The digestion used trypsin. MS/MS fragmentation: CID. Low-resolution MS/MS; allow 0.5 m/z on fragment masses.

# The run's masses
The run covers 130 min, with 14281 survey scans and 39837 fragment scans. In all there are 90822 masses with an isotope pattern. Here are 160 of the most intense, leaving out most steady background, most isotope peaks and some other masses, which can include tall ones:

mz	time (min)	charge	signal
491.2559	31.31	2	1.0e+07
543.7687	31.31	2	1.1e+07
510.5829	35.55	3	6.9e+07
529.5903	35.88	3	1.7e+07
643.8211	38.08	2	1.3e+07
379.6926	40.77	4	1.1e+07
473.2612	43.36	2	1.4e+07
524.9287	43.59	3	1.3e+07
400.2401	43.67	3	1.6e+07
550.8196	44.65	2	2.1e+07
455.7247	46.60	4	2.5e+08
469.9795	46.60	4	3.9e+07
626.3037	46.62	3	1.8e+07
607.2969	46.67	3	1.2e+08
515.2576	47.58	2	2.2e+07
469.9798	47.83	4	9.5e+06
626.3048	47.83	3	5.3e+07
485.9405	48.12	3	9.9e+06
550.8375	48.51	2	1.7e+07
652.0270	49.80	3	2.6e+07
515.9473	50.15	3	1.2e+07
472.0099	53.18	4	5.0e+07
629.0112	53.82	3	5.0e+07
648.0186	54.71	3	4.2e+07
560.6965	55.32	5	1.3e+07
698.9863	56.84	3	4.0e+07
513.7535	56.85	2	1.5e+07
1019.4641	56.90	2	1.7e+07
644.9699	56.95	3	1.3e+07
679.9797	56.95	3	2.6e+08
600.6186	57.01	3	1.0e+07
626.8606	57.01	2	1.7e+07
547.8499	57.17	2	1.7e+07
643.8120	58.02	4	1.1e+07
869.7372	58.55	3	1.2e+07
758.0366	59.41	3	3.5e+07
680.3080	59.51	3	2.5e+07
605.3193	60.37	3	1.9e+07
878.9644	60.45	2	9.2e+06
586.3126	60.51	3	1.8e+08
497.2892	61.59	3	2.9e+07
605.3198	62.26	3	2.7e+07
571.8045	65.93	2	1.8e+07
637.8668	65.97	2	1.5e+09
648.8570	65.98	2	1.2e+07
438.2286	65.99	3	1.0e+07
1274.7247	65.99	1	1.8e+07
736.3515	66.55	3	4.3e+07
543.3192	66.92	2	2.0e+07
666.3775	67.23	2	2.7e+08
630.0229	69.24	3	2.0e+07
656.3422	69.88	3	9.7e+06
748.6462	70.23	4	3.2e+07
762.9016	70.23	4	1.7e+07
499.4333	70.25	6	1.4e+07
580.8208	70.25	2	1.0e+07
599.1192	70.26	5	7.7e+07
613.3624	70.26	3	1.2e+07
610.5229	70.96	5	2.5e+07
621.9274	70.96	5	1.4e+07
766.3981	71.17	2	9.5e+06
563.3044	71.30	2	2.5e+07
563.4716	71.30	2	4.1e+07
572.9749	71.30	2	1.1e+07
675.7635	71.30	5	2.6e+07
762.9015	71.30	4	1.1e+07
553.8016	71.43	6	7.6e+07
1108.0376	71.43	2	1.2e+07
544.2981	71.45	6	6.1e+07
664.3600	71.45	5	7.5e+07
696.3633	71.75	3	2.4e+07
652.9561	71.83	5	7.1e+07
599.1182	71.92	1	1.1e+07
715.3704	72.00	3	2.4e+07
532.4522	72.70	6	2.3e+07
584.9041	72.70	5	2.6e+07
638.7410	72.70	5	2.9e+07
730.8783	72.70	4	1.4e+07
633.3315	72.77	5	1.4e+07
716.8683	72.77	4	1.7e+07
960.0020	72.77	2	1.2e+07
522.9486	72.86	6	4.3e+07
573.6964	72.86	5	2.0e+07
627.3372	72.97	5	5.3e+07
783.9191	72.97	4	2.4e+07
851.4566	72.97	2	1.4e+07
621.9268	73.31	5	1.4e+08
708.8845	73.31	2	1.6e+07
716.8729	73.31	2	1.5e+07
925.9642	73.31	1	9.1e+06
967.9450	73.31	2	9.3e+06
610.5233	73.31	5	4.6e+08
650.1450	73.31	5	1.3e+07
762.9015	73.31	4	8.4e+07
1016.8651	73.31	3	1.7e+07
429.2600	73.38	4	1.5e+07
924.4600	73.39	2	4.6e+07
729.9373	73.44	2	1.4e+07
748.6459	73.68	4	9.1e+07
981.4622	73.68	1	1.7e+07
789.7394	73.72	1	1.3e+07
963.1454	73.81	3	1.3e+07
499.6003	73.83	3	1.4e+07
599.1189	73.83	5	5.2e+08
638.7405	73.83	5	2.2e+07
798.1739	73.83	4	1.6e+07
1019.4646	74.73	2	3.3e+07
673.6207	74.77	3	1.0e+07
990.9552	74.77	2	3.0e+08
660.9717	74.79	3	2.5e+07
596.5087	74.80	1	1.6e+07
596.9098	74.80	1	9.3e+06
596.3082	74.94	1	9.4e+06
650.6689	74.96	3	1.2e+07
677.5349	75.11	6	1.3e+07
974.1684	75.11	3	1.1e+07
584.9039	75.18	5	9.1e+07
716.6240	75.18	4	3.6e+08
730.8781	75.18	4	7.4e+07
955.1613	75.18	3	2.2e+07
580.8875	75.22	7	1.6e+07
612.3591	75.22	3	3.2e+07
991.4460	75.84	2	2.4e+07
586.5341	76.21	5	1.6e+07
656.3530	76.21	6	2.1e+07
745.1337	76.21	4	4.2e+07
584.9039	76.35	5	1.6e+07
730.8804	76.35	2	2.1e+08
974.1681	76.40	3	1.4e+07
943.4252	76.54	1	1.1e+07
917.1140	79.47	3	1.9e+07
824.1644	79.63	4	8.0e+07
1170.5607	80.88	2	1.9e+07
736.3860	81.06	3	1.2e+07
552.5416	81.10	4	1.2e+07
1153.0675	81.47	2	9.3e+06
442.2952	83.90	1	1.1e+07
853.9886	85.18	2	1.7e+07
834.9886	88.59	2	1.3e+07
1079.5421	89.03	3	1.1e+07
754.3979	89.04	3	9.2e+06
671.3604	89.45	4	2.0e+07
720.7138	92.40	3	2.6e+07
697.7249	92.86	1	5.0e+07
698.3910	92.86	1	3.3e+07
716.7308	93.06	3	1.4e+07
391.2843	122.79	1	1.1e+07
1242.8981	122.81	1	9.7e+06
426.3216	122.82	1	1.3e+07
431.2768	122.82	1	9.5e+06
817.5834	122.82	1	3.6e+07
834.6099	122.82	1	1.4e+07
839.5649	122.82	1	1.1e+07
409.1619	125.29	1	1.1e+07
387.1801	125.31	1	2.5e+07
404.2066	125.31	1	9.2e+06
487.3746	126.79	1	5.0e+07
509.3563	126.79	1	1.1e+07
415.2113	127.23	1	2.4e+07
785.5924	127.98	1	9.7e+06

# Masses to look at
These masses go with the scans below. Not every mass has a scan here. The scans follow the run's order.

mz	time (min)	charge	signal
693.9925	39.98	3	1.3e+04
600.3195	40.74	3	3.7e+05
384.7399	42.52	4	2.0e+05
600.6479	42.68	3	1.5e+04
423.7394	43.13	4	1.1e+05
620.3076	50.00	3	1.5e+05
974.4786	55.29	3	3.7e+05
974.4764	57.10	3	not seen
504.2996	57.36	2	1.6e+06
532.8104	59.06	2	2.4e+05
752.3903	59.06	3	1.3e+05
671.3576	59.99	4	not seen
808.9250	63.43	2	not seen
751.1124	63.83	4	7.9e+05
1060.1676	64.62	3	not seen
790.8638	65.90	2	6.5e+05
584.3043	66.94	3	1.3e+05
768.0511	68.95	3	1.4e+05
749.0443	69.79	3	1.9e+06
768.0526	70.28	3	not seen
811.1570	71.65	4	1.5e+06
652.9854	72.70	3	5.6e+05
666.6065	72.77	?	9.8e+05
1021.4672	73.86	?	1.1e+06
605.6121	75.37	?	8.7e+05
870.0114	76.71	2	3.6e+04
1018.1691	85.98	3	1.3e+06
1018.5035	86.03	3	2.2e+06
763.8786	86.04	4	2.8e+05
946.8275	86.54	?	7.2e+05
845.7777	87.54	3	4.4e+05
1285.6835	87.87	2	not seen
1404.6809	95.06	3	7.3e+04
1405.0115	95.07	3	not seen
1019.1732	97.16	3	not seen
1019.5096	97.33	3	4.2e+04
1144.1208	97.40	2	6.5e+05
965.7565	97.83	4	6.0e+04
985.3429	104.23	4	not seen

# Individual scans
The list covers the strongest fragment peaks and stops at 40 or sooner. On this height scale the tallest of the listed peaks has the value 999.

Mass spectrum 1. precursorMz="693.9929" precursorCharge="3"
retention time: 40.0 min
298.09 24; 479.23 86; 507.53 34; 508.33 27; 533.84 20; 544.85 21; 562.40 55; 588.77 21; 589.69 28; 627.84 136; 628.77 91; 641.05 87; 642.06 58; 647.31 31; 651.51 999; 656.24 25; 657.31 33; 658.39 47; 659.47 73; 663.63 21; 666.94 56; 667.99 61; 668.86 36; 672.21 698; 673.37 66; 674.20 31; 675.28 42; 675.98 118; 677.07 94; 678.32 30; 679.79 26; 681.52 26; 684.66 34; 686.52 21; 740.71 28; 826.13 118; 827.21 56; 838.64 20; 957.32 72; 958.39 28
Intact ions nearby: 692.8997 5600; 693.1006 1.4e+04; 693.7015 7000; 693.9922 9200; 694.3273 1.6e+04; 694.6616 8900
Explained peaks: none made
Candidate sequences: unassigned

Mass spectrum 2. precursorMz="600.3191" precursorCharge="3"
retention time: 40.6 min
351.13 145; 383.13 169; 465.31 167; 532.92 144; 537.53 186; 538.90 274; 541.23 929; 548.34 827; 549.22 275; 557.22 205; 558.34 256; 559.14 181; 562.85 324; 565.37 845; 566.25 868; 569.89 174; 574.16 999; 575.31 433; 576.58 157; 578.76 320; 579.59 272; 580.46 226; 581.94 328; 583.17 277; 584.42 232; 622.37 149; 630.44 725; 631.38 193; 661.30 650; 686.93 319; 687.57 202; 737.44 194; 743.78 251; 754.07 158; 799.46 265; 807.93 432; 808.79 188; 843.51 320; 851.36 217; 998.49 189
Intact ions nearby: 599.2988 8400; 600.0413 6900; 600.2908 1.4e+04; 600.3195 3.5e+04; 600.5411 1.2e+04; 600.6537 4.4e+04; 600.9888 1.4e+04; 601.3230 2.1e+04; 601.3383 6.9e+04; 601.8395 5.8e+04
Explained peaks: {"y6": 557.22, "y11^2": 574.16, "y12^2": 630.44, "y13^2": 686.93, "y14^2": 743.78, "y15^2": 807.93, "y16^2": 843.51, "y16^3": 562.85, "b14-18^2": 754.07, "y8^2 or y11^3": 383.13}
Candidate sequences:
1. LAELLLEHDAHPNAAGK [0.99]

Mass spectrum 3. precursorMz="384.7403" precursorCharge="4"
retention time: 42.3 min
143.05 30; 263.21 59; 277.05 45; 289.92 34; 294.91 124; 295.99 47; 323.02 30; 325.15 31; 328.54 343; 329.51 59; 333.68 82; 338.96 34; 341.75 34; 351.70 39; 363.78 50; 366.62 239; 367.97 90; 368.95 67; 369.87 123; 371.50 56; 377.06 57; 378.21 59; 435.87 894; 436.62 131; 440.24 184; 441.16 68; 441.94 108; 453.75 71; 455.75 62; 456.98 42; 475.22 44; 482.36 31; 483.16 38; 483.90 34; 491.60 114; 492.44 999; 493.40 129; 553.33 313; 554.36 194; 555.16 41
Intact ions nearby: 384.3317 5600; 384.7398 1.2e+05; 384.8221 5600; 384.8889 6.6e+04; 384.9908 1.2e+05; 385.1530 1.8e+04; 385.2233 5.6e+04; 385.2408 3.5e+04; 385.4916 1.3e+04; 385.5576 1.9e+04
Explained peaks: {"y7^2": 435.87, "y8^2": 492.44, "y8^3": 328.54, "y9^3": 366.62, "b4": 440.24, "b5": 553.33, "b6^2": 333.68, "b8^2": 441.94, "b4 isotope": 441.16}
Candidate sequences:
1. RILGLLDTHLKTR [0.90]

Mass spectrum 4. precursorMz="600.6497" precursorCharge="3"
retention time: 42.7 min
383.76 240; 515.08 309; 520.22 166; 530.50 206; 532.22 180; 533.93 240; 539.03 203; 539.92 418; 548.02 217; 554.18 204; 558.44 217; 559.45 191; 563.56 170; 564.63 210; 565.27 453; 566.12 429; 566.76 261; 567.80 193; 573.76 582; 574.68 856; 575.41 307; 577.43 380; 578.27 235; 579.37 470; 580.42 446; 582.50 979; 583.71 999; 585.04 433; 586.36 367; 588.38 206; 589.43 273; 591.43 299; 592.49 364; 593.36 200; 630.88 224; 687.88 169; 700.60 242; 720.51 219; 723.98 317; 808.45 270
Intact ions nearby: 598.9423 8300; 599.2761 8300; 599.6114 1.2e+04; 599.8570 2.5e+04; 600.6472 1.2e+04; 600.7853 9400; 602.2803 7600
Explained peaks: none made
Candidate sequences: unassigned

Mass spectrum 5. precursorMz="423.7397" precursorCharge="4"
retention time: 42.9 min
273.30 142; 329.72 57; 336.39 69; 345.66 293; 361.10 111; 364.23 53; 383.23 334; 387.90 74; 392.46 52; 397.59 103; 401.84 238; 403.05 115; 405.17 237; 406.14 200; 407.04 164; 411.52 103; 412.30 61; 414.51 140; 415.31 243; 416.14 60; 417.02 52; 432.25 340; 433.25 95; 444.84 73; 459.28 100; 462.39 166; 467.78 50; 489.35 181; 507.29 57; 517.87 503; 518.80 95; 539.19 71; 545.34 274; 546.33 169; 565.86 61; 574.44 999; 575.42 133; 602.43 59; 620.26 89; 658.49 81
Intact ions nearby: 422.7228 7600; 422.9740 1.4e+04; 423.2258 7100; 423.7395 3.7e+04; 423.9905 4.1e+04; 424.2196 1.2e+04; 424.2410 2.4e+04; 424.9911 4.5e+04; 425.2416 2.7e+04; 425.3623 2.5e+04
Explained peaks: {"y3": 361.10, "y4": 432.25, "y5": 545.34, "y5^2": 273.30, "y6": 658.49, "y6^2": 329.72, "b7^2": 405.17, "b9^2": 517.87, "b10^2": 574.44, "b10^3": 383.23, "y4 isotope": 433.25}
Candidate sequences:
1. [Carbamidomethyl]-AGRHC[Carbamidomethyl]AVPQLIATLK [0.30]
2. AGRH[Carbamidomethyl]C[Carbamidomethyl]AVPQLIATLK [0.10]
Too few site-determining ions to place the modification firmly.

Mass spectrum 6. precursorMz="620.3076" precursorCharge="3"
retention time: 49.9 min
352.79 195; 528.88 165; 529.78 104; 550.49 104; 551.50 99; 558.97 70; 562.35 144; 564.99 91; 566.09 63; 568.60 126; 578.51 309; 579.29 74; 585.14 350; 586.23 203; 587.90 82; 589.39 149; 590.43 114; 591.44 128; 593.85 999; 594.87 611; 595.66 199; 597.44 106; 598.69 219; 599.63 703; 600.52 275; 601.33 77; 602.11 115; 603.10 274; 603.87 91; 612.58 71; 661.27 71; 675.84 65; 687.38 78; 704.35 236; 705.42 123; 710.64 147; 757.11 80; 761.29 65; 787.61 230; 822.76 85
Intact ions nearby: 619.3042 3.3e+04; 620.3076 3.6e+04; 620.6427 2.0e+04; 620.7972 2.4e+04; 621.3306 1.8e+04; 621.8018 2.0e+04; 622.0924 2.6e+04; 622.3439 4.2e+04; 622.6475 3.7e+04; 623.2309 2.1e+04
Explained peaks: none made
Candidate sequences: none found

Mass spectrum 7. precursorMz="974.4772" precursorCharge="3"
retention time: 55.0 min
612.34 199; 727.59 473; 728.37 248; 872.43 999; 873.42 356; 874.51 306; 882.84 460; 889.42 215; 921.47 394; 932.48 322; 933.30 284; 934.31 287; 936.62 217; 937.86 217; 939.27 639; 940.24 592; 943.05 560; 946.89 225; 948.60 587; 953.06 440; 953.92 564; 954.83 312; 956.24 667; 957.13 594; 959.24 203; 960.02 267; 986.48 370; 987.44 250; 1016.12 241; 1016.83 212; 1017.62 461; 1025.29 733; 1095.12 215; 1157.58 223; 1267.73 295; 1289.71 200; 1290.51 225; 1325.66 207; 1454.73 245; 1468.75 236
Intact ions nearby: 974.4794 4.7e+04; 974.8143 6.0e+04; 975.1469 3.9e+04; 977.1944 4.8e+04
Explained peaks: {"y6": 612.34, "y8": 872.43, "y11": 1157.58, "y14": 1454.73, "y20^2": 1017.62, "y26^2": 1267.73, "b20^2": 882.84, "b23^2": 1025.29, "b28^2": 1289.71, "y19-18^2": 960.02, "b23-18^2": 1016.12, "y8 isotope": 873.42}
Candidate sequences:
1. AGGSNGGSGNKPQGPEAPAEGLN[Deamidated]PYGLVAPR isolated at M+1 [0.50]
2. AGGSN[Deamidated]GGSGNKPQGPEAPAEGLN[Deamidated]PYGLVAPR [0.25]

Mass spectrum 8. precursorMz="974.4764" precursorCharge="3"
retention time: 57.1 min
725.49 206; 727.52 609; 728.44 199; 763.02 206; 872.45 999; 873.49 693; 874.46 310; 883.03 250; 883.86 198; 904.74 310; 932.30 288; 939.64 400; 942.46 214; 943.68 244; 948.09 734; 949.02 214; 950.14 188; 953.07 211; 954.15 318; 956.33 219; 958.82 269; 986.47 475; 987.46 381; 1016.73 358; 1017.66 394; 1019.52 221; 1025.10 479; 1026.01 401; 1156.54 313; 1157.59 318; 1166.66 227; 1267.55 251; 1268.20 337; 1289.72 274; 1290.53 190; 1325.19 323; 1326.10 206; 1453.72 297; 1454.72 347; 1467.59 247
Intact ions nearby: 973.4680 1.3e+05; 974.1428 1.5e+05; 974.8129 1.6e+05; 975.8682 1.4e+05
Explained peaks: {"y8": 872.45, "y9": 986.47, "y11": 1156.54, "y14": 1453.72, "y14^2": 727.52, "y15^2": 763.02, "y18^2": 904.74, "y23^2": 1166.66, "b15": 1267.55, "b17": 1467.59, "b20^2": 883.03, "b23^2": 1025.10, "b28^2": 1289.72, "b17-18^2": 725.49, "y8 isotope": 873.49, "y9 isotope": 987.46}
Candidate sequences:
1. AGGSN[Deamidated]GGSGNKPQGPEAPAEGLNPYGLVAPR isolated at M+1 [0.85]

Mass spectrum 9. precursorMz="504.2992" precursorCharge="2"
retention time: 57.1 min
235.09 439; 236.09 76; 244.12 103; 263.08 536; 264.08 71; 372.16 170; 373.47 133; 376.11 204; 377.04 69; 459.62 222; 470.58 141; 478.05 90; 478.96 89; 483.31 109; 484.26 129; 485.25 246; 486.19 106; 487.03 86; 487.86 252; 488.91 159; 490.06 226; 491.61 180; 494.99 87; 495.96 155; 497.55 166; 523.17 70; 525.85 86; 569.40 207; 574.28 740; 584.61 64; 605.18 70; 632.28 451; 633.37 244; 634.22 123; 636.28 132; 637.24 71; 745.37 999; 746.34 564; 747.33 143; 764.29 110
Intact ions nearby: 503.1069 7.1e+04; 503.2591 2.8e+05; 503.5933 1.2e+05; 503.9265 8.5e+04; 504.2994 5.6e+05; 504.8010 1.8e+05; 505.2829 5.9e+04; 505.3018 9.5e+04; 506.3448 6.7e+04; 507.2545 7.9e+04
Explained peaks: {"y2": 244.12, "y3": 372.16, "y4": 485.25, "y5": 632.28, "y6": 745.37, "b2": 263.08, "b3": 376.11, "b4": 523.17, "b5": 636.28, "b6": 764.29, "a2": 235.09, "b3 isotope": 377.04, "y4 isotope": 486.19, "y5 isotope": 633.37, "b5 isotope": 637.24, "y6 isotope": 746.34}
Candidate sequences:
1. VYLFLQPK [0.99]

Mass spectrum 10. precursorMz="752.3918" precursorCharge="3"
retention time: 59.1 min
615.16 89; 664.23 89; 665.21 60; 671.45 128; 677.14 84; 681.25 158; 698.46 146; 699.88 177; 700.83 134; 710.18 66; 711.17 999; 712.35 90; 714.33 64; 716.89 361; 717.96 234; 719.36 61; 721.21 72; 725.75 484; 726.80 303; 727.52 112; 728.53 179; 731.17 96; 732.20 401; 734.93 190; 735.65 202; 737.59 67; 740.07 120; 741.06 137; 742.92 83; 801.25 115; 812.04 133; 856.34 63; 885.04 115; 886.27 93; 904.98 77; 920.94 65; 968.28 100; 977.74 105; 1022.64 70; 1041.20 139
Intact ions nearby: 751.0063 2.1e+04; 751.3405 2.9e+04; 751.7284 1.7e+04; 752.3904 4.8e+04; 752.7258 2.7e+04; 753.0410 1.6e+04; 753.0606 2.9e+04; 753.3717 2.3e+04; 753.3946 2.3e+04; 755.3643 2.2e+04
Explained peaks: {"y6": 714.33, "b13^2": 671.45, "b17^2": 885.04, "b20^2": 1041.20, "b16-18^2 or y16-18^2": 812.04}
Candidate sequences:
1. C[Carbamidomethyl]RALNAADPGSDLLSVQALQR [0.90]

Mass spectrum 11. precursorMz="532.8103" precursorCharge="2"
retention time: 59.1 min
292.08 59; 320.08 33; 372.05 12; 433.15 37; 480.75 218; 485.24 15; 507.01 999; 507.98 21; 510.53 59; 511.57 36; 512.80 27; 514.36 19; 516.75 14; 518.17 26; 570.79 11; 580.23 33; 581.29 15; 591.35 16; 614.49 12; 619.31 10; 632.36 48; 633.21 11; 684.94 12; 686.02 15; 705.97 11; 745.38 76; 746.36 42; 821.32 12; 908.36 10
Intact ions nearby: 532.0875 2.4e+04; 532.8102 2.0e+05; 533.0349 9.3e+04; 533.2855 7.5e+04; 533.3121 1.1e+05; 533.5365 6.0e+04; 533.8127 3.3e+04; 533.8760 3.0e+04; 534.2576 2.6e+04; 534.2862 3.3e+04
Explained peaks: {"y5": 632.36, "y6": 745.38, "b2": 320.08, "b3": 433.15, "b4": 580.23, "a2": 292.08, "b4 isotope": 581.29, "y5 isotope": 633.21, "y6 isotope": 746.36}
Candidate sequences:
1. [Carbamidomethyl]-VYLFLQPK [0.40]

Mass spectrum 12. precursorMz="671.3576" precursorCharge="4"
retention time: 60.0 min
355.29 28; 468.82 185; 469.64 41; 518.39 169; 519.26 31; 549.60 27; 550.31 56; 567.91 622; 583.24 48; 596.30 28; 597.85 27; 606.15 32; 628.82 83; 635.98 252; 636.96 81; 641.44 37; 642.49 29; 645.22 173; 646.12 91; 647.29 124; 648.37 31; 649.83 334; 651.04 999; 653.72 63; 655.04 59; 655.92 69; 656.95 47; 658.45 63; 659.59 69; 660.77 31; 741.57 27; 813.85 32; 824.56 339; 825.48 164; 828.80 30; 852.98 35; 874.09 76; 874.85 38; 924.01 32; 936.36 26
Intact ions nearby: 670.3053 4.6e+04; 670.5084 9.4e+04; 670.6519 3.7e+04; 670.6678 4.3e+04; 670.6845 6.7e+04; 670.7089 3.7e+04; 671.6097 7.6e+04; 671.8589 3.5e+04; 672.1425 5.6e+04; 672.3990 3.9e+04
Explained peaks: none made
Candidate sequences: unknown

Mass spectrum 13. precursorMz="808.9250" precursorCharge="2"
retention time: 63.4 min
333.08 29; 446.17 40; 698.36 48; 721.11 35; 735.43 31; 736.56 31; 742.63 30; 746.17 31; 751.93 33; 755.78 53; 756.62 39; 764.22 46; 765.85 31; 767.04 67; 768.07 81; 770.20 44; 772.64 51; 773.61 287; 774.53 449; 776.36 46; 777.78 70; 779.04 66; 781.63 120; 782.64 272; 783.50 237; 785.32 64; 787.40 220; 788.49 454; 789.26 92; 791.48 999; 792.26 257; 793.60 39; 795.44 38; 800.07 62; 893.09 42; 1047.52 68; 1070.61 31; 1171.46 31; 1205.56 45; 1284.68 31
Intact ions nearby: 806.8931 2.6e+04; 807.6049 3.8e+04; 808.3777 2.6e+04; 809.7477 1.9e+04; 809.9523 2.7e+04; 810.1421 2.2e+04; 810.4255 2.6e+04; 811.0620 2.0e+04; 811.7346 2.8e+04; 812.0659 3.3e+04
Explained peaks: {"y3": 333.08, "y4": 446.17, "y7": 787.40, "y11": 1205.56, "b11": 1171.46, "b12": 1284.68, "prec-18^2": 800.07}
Candidate sequences:
1. [Carbamidomethyl]-LAAVDATMNQVLASR [0.35]

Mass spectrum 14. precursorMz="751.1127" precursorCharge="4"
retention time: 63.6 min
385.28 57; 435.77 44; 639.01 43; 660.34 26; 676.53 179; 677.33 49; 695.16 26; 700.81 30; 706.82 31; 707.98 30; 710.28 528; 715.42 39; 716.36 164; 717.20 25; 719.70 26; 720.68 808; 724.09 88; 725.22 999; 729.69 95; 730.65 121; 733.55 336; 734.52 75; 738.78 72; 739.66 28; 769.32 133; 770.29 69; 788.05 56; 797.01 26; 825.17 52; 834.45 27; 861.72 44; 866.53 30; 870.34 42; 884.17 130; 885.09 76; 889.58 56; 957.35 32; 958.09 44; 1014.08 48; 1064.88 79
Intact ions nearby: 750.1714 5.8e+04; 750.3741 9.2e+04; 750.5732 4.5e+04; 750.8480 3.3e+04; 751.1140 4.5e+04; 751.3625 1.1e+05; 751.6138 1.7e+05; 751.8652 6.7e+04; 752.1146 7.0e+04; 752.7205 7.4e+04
Explained peaks: none made
Candidate sequences: no peptide assigned

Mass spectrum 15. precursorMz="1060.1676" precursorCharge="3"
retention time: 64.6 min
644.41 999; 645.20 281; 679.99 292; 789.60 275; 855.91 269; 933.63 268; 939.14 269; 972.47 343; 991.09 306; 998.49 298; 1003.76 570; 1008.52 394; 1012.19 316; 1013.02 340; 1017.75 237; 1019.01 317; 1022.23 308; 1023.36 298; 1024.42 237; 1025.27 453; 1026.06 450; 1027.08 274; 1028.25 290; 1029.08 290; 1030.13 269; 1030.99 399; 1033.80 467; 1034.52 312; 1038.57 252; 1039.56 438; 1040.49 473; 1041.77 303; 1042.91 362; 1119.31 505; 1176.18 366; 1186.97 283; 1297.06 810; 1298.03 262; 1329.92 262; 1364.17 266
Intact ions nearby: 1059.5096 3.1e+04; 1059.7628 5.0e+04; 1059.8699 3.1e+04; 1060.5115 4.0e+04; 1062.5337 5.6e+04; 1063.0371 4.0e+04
Explained peaks: {"y11^2": 644.41, "y12^2": 679.99, "y17^2": 1012.19, "y19^2": 1119.31, "y22^2": 1297.06, "y26^3": 1003.76, "b10-17": 1038.57}
Candidate sequences:
1. AVTDSINQLITM[Oxidation]C[Carbamidomethyl]TQQAPGQKEC[Carbamidomethyl]DNALR [0.60]

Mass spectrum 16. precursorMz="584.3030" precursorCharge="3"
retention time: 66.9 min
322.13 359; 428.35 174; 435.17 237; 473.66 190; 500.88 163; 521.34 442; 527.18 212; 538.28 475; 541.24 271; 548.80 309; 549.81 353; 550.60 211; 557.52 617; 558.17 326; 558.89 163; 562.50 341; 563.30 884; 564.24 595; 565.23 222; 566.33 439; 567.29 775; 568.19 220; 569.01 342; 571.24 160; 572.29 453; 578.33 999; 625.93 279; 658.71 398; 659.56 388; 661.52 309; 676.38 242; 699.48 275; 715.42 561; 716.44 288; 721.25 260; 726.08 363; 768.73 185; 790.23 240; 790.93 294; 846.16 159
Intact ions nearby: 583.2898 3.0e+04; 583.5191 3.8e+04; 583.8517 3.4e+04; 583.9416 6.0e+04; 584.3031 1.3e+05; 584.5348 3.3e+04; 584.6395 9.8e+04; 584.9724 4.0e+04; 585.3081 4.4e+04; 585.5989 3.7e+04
Explained peaks: {"y2": 322.13, "y3": 435.17, "y4": 563.30, "y5": 676.38, "y10^2": 661.52, "b7^2": 473.66, "b8^2": 538.28, "b10^2": 658.71, "b11^2": 715.42, "b4-18": 527.18, "prec-18^3": 578.33}
Candidate sequences:
1. [Carbamidomethyl]-KMLDQC[Carbamidomethyl]LELQLFR [0.60]
2. KM[Carbamidomethyl]LDQC[Carbamidomethyl]LELQLFR [0.05]
Too few site-determining ions to place the modification firmly.

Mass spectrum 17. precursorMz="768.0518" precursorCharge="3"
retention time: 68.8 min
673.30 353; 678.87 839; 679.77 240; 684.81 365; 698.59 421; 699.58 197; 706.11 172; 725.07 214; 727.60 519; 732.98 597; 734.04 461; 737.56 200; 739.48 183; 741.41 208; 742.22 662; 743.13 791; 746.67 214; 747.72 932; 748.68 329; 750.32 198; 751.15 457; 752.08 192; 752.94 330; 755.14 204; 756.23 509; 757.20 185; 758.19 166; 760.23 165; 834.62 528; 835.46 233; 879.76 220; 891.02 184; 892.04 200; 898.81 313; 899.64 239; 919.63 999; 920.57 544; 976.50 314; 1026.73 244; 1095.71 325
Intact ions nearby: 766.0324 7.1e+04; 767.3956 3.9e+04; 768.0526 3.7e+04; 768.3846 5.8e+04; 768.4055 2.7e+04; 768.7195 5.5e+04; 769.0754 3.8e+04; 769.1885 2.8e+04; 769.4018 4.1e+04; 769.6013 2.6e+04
Explained peaks: {"y6": 741.41, "y14^2": 891.02, "y15^2": 919.63, "y17^2": 1026.73, "y17^3": 684.81, "b12^2": 725.07, "y13^2 or b8": 834.62}
Candidate sequences:
1. YSTIGLAQQWD[Carbamidomethyl]QLHQLGMR [0.15]
2. YSTIGLAQQWDQLH[Carbamidomethyl]QLGMR [0.15]
Too few site-determining ions to place the modification firmly.

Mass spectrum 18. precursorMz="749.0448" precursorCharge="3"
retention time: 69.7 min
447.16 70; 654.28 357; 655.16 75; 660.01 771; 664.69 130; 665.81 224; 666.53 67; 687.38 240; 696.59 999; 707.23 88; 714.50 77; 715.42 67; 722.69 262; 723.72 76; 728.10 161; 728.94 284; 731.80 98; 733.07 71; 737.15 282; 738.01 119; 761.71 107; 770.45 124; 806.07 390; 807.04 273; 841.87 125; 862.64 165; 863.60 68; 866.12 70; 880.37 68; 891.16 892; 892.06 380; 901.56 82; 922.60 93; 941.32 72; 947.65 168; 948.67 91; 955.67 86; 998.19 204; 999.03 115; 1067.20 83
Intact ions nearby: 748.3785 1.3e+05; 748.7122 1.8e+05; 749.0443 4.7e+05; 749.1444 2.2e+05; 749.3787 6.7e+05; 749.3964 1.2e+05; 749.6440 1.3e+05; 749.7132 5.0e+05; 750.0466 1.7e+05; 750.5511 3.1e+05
Explained peaks: {"y12^2": 770.45, "y13^2": 806.07, "y14^2": 862.64, "y15^2": 891.16, "y16^2": 947.65, "y17^2": 998.19, "y17^3": 665.81, "b12^2": 696.59, "b4-18": 447.16, "b12-18^2": 687.38}
Candidate sequences:
1. YSTIGLAQQWDQLHQLGMR [0.90]

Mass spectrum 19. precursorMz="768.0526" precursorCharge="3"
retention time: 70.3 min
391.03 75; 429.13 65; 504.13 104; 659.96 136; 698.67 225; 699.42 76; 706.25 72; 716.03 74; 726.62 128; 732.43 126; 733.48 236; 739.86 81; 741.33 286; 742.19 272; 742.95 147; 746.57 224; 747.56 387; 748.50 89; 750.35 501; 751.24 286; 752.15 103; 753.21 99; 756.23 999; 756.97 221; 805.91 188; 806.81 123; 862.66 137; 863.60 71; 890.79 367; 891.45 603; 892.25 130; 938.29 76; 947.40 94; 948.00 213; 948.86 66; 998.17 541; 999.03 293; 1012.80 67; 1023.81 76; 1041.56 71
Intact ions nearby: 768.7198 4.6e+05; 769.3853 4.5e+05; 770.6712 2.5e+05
Compared with scan 18, this peptide measures about 57.02 Da heavier. The peaks in common include scan 18's y13^2, y14^2, y15^2, y16^2 and y17^2.
Explained peaks: {"y6": 741.33, "y11^2": 706.25, "y13^2": 805.91, "y14^2": 862.66, "y15^2": 890.79, "y16^2": 947.40, "y17^2": 998.17, "y18^2": 1041.56, "b3-18": 391.03, "b4-18": 504.13, "b12-18^2": 716.03}
Candidate sequences:
1. [Carbamidomethyl]-YSTIGLAQQWDQLHQLGMR [0.85]

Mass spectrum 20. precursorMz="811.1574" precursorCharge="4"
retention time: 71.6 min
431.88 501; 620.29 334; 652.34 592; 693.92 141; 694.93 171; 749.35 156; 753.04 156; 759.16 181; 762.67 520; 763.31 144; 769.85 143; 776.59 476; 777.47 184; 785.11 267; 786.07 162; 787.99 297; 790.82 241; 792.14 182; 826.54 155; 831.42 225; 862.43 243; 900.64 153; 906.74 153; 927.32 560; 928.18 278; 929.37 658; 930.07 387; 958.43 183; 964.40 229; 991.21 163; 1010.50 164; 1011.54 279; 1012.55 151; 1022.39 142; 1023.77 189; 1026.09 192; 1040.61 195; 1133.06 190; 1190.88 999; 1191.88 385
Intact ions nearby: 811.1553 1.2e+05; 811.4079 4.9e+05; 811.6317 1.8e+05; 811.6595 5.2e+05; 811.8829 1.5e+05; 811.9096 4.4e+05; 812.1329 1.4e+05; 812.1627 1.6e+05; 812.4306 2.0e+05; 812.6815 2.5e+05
Explained peaks: {"y6": 652.34, "y8": 862.43, "y8^2": 431.88, "y14^2": 694.93, "y19^2": 1040.61, "b6": 831.42, "b14^2": 927.32, "b16^2": 1011.54, "b19^2": 1133.06, "b20^2": 1190.88, "b21^3": 826.54, "b17^3 or y19^3": 693.92}
Candidate sequences:
1. [Carbamidomethyl]-FILREDPAYLHYYDPAGGEDPLGAVHLR [0.25]

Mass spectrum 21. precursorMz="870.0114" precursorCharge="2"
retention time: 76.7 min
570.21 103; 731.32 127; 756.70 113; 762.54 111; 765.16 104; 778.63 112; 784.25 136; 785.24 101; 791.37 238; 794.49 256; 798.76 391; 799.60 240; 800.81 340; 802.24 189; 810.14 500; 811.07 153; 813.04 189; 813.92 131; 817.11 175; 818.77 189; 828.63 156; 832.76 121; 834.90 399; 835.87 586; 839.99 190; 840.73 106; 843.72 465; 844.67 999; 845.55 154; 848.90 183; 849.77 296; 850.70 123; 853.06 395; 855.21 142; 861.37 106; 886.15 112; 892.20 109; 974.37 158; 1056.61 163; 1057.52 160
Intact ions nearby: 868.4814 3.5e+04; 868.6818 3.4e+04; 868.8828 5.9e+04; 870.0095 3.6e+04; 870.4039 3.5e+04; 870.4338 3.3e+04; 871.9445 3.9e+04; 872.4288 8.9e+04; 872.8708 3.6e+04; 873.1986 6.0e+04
Explained peaks: none made
Candidate sequences: unassigned

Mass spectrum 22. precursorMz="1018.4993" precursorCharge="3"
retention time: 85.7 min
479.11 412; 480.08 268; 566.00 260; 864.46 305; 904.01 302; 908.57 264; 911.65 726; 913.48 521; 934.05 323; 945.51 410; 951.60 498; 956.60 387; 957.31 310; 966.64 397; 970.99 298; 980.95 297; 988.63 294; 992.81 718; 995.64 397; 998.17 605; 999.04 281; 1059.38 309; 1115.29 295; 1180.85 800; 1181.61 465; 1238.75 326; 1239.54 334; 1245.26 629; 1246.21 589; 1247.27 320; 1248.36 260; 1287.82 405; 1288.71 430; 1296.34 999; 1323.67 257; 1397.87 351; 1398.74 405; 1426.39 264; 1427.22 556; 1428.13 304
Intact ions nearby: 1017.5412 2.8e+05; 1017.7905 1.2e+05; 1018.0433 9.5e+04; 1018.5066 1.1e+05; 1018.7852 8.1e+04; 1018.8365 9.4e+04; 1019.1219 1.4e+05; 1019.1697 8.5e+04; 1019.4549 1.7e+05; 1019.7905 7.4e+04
Explained peaks: {"y4": 479.11, "y19^2": 998.17, "b10": 1059.38, "b19^2": 980.95, "b24^2": 1238.75, "b26^2": 1323.67}
Candidate sequences:
1. TEDSGLQTQVIAAATQ[Deamidated]C[Carbamidomethyl]ALSTSQLVAC[Carbamidomethyl]TK [0.40]
2. TEDSGLQTQVIAAATQC[Carbamidomethyl]ALSTSQ[Deamidated]LVAC[Carbamidomethyl]TK [0.10]
Too few site-determining ions to place the modification firmly.

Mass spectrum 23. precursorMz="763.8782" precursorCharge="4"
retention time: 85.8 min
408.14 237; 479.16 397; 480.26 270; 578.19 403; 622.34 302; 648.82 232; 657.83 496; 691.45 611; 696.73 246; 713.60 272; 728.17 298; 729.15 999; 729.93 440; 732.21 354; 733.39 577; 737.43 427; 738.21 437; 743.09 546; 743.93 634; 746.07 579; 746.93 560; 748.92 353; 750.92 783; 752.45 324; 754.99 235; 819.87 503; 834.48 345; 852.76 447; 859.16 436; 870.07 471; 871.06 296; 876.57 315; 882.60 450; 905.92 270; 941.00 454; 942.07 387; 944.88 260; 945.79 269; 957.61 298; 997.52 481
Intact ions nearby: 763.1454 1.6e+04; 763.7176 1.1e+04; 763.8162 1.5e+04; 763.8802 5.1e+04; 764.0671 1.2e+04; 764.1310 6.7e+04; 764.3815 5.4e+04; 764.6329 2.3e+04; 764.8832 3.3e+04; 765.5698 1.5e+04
Explained peaks: {"y3": 408.14, "y4": 479.16, "y5": 578.19, "y6": 691.45, "y15^2": 834.48, "y16^2": 870.07, "y17^2": 905.92, "y18^2": 941.00, "y19^2": 997.52, "b15^2": 743.93}
Candidate sequences:
1. TEDSGLQTQVIAAATQC[Carbamidomethyl]ALSTSQLVAC[Carbamidomethyl]TK [0.90]

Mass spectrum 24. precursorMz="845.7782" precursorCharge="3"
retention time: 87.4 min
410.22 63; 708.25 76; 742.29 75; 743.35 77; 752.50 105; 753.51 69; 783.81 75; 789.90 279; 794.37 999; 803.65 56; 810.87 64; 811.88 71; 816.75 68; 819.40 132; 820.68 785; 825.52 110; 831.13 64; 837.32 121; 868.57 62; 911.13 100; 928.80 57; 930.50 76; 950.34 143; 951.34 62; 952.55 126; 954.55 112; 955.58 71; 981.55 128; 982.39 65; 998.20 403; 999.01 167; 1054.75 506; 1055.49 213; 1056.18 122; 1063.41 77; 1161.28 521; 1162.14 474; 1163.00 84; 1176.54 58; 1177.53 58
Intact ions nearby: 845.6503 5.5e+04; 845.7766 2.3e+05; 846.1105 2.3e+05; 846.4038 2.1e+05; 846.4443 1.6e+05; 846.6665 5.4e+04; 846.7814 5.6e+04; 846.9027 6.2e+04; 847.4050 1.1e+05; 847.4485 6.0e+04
Explained peaks: {"y8": 930.50, "y16^2": 911.13, "y17^2": 954.55, "y18^2": 998.20, "y19^2": 1054.75, "y22^2": 1161.28, "b16^2": 803.65, "b5-18": 410.22, "b16-18^2 or b9-18": 794.37}
Candidate sequences:
1. TIGGVISSPELAEDLTGTEILLER plus a sodium ion in place of a proton (+21.982 Da), site not determined [0.40]

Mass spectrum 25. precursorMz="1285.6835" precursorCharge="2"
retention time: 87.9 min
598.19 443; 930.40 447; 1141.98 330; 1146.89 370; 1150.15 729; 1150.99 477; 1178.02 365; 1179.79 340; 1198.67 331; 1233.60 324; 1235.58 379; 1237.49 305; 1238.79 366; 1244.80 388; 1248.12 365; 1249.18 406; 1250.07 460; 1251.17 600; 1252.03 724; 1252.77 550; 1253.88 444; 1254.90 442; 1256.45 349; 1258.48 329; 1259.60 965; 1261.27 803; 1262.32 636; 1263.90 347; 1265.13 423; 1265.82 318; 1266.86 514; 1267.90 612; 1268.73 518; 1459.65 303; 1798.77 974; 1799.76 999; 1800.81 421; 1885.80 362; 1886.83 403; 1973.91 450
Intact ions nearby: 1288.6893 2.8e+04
Explained peaks: {"y8": 930.40, "y11": 1259.60, "y13": 1459.65, "y17": 1885.80, "y22^2": 1150.15, "b6": 598.19, "y16 or b18": 1798.77, "y17 isotope": 1886.83}
Candidate sequences:
1. [Carbamidomethyl]-TIGGVISSPELAEDLTGTEILLER [0.40]

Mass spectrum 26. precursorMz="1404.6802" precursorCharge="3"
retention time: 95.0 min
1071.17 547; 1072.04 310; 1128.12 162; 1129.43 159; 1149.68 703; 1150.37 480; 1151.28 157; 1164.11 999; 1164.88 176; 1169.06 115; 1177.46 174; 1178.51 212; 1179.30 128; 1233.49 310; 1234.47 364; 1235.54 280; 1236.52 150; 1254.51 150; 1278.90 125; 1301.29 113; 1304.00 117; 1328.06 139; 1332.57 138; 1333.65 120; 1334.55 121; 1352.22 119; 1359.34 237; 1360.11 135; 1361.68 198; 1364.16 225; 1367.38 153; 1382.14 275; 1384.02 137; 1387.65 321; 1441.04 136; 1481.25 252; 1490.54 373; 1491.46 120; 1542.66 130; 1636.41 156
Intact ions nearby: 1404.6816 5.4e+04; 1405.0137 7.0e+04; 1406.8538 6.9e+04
Explained peaks: {"y11": 1233.49, "y12": 1332.57, "y19^2": 1071.17, "y20^2": 1128.12, "y21^2": 1178.51, "b13": 1387.65, "b22^2": 1177.46, "b23^2": 1234.47, "b25^2": 1384.02, "y12 isotope": 1333.65}
Candidate sequences:
1. IFSGPSSEQFGYSVQQLTNPQGNWLLVGSPWSGFPENR isolated at M+1 [0.20]
2. IFSGPSSEQFGYSVQQ[Deamidated]LTNPQGNWLLVGSPWSGFPENR [0.10]
3. IFSGPSSEQFGYSVQ[Deamidated]QLTNPQGNWLLVGSPWSGFPENR [0.05]
4. IFSGPSSEQFGYSVQQLTN[Deamidated]PQGNWLLVGSPWSGFPENR [0.05]

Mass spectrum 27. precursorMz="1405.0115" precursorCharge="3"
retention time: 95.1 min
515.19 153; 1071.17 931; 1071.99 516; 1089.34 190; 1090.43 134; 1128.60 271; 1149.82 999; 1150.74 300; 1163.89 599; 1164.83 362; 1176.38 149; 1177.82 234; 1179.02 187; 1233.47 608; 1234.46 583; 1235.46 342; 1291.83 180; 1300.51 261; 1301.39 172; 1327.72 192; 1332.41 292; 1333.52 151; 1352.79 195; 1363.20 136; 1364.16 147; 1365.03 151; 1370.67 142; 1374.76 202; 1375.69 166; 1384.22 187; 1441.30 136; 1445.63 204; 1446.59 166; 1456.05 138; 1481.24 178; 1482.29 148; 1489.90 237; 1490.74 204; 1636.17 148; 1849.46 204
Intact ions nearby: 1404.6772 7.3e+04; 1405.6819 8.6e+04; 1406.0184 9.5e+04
Explained peaks: {"y4": 515.19, "y9": 1089.34, "y10": 1176.38, "y11": 1233.47, "y12": 1332.41, "y13": 1445.63, "y19^2": 1071.17, "y20^2": 1128.60, "y24^2": 1364.16, "b12": 1300.51, "b22^2": 1177.82, "b24^2": 1327.72, "b25^2": 1384.22, "b34^2": 1849.46, "b27-18^2": 1481.24, "y9 isotope": 1090.43, "b12 isotope": 1301.39, "y12 isotope": 1333.52, "y13 isotope": 1446.59}
Candidate sequences:
1. IFSGPSSEQFGYSVQQLTN[Deamidated]PQGNWLLVGSPWSGFPENR isolated at M+1 [0.85]

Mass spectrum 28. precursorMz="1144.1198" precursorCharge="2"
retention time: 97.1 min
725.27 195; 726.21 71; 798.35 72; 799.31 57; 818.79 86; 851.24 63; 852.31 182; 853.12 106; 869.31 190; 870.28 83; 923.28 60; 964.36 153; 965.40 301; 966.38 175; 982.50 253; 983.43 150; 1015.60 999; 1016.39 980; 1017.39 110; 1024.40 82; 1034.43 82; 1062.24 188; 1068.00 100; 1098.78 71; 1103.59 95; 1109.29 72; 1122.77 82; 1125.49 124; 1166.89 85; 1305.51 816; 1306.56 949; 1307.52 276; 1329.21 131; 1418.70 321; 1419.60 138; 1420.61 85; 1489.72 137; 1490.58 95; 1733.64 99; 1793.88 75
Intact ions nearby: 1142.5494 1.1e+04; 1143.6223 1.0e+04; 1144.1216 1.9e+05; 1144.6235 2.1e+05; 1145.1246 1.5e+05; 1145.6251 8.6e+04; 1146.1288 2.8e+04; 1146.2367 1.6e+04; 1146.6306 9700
Explained peaks: {"y9": 1024.40, "y12": 1305.51, "y13": 1418.70, "y14": 1489.72, "y19^2": 1015.60, "b7": 798.35, "b8": 869.31, "b9": 982.50, "b8-18": 851.24, "b8-17": 852.31, "b9-18": 964.36, "b8-17 isotope": 853.12, "b8 isotope": 870.28, "b9 isotope": 983.43, "y13 isotope": 1419.60, "y14 isotope": 1490.58}
Candidate sequences:
1. [Carbamidomethyl]-SLPSLGWALPALTTLDVSFNK [0.35]

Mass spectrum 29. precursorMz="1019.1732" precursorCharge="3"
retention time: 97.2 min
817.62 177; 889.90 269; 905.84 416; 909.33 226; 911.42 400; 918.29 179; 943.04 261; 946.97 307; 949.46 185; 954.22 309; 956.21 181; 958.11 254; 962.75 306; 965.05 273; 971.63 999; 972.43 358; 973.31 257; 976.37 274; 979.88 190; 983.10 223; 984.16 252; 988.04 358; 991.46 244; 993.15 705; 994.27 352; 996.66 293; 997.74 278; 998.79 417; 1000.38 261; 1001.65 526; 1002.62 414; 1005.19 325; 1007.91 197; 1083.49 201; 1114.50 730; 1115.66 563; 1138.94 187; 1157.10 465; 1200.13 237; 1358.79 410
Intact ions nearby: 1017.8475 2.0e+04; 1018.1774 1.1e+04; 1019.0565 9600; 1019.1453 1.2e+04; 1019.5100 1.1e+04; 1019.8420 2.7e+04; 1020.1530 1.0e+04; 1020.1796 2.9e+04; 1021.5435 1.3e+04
Explained peaks: {"y10": 1114.50, "y17^2": 911.42, "y18^2": 993.15, "y20^2": 1138.94, "b17^2": 971.63, "y18-18^2": 984.16, "y10 isotope": 1115.66}
Candidate sequences:
1. GFADQFLYEYSSNYGQAPLPLLVAYTK [0.60]

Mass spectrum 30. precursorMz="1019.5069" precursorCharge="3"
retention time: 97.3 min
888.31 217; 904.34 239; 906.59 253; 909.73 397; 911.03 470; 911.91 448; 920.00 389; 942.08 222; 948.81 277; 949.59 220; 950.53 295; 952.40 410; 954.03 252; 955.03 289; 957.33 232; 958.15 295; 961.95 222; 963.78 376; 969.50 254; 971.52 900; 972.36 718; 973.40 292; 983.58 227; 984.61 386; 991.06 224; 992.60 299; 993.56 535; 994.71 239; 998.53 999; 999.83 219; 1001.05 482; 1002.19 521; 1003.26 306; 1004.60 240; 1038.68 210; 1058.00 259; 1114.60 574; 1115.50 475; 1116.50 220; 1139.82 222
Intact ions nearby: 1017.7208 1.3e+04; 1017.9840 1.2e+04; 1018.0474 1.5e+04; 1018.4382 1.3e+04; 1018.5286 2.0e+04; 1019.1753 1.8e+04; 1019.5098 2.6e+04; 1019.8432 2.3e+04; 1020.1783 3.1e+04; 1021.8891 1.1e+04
Explained peaks: {"y10": 1114.60, "b17^2": 971.52, "y10 isotope": 1115.50}
Candidate sequences:
1. GFADQFLYEYSSNYGQAPLPLLVAYTK isolated at M+1 [0.20]
2. GFADQFLYEYSSN[Deamidated]YGQAPLPLLVAYTK [0.15]
3. GFADQFLYEYSSNYGQ[Deamidated]APLPLLVAYTK [0.10]

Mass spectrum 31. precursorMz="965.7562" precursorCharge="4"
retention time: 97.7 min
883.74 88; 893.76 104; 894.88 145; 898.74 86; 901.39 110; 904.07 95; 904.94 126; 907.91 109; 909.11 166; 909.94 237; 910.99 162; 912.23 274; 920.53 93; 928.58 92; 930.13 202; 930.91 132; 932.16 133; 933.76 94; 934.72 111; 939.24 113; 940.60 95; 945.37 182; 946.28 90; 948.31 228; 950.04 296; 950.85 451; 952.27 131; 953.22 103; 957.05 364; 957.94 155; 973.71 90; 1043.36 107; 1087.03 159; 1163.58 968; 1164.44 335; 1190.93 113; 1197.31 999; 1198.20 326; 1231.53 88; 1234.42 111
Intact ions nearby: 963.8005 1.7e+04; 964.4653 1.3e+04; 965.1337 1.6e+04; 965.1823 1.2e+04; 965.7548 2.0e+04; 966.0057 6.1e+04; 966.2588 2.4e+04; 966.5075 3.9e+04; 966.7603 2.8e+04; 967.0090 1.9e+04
Explained peaks: none made
Candidate sequences: no confident match

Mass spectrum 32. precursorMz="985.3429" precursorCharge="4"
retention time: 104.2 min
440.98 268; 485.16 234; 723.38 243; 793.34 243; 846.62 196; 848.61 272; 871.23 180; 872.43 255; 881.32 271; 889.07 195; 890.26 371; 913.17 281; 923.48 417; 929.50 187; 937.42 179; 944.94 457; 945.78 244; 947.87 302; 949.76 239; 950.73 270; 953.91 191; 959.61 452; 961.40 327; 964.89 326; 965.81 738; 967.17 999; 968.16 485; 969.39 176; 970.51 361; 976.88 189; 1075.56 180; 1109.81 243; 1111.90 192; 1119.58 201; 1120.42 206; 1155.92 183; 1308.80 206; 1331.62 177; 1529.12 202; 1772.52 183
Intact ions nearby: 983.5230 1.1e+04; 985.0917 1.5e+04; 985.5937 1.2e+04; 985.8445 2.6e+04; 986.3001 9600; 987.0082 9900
Explained peaks: {"b18^2": 929.50, "y7-17 or b17^2": 872.43}
Candidate sequences:
1. VSTGSETAWITLVTALLLVLSLSALLGLLLLKWQFPA [0.45]
2. LAPLYASARALWLLVALAALGLLAHFLPAALRAALLGR isolated at M+1 [0.10]
More than one sequence is compatible with the scan.

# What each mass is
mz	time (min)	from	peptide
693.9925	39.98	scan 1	no label
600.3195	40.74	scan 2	LAELLLEHDAHPNAAGK
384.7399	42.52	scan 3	RILGLLDTHLKTR
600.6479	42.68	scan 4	no label
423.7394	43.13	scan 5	[Carbamidomethyl]-AGRHC[Carbamidomethyl]AVPQLIATLK (only a guess)
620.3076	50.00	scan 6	no label
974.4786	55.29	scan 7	AGGSNGGSGNKPQGPEAPAEGLN[Deamidated]PYGLVAPR isolated at M+1 (uncertain)
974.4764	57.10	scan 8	AGGSN[Deamidated]GGSGNKPQGPEAPAEGLNPYGLVAPR isolated at M+1
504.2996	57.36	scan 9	VYLFLQPK
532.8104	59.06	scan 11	[Carbamidomethyl]-VYLFLQPK (only a guess)
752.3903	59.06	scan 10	C[Carbamidomethyl]RALNAADPGSDLLSVQALQR
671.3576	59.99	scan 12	no label
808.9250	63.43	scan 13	[Carbamidomethyl]-LAAVDATMNQVLASR (only a guess)
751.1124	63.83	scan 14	no label
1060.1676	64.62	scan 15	AVTDSINQLITM[Oxidation]C[Carbamidomethyl]TQQAPGQKEC[Carbamidomethyl]DNALR (uncertain)
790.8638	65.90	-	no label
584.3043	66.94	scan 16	[Carbamidomethyl]-KMLDQC[Carbamidomethyl]LELQLFR (uncertain)
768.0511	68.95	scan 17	YSTIGLAQQWD[Carbamidomethyl]QLHQLGMR (only a guess)
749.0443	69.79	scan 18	YSTIGLAQQWDQLHQLGMR
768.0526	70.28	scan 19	[Carbamidomethyl]-YSTIGLAQQWDQLHQLGMR
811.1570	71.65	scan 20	[Carbamidomethyl]-FILREDPAYLHYYDPAGGEDPLGAVHLR (only a guess)
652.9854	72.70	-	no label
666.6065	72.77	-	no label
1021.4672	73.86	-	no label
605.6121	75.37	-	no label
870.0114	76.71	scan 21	no label
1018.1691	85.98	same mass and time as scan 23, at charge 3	TEDSGLQTQVIAAATQC[Carbamidomethyl]ALSTSQLVAC[Carbamidomethyl]TK
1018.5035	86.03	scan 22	TEDSGLQTQVIAAATQ[Deamidated]C[Carbamidomethyl]ALSTSQLVAC[Carbamidomethyl]TK (only a guess)
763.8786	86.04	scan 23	TEDSGLQTQVIAAATQC[Carbamidomethyl]ALSTSQLVAC[Carbamidomethyl]TK
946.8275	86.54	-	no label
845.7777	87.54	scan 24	TIGGVISSPELAEDLTGTEILLER, carrying a sodium ion in place of a proton (+21.982 Da) at an undetermined site (only a guess)
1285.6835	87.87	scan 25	[Carbamidomethyl]-TIGGVISSPELAEDLTGTEILLER (only a guess)
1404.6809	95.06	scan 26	IFSGPSSEQFGYSVQQLTNPQGNWLLVGSPWSGFPENR isolated at M+1 (only a guess)
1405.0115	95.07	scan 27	IFSGPSSEQFGYSVQQLTN[Deamidated]PQGNWLLVGSPWSGFPENR isolated at M+1
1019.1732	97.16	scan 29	GFADQFLYEYSSNYGQAPLPLLVAYTK (uncertain)
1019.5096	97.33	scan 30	GFADQFLYEYSSNYGQAPLPLLVAYTK isolated at M+1 (only a guess)
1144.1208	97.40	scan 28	[Carbamidomethyl]-SLPSLGWALPALTTLDVSFNK (only a guess)
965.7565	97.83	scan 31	no label
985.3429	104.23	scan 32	VSTGSETAWITLVTALLLVLSLSALLGLLLLKWQFPA (only a guess)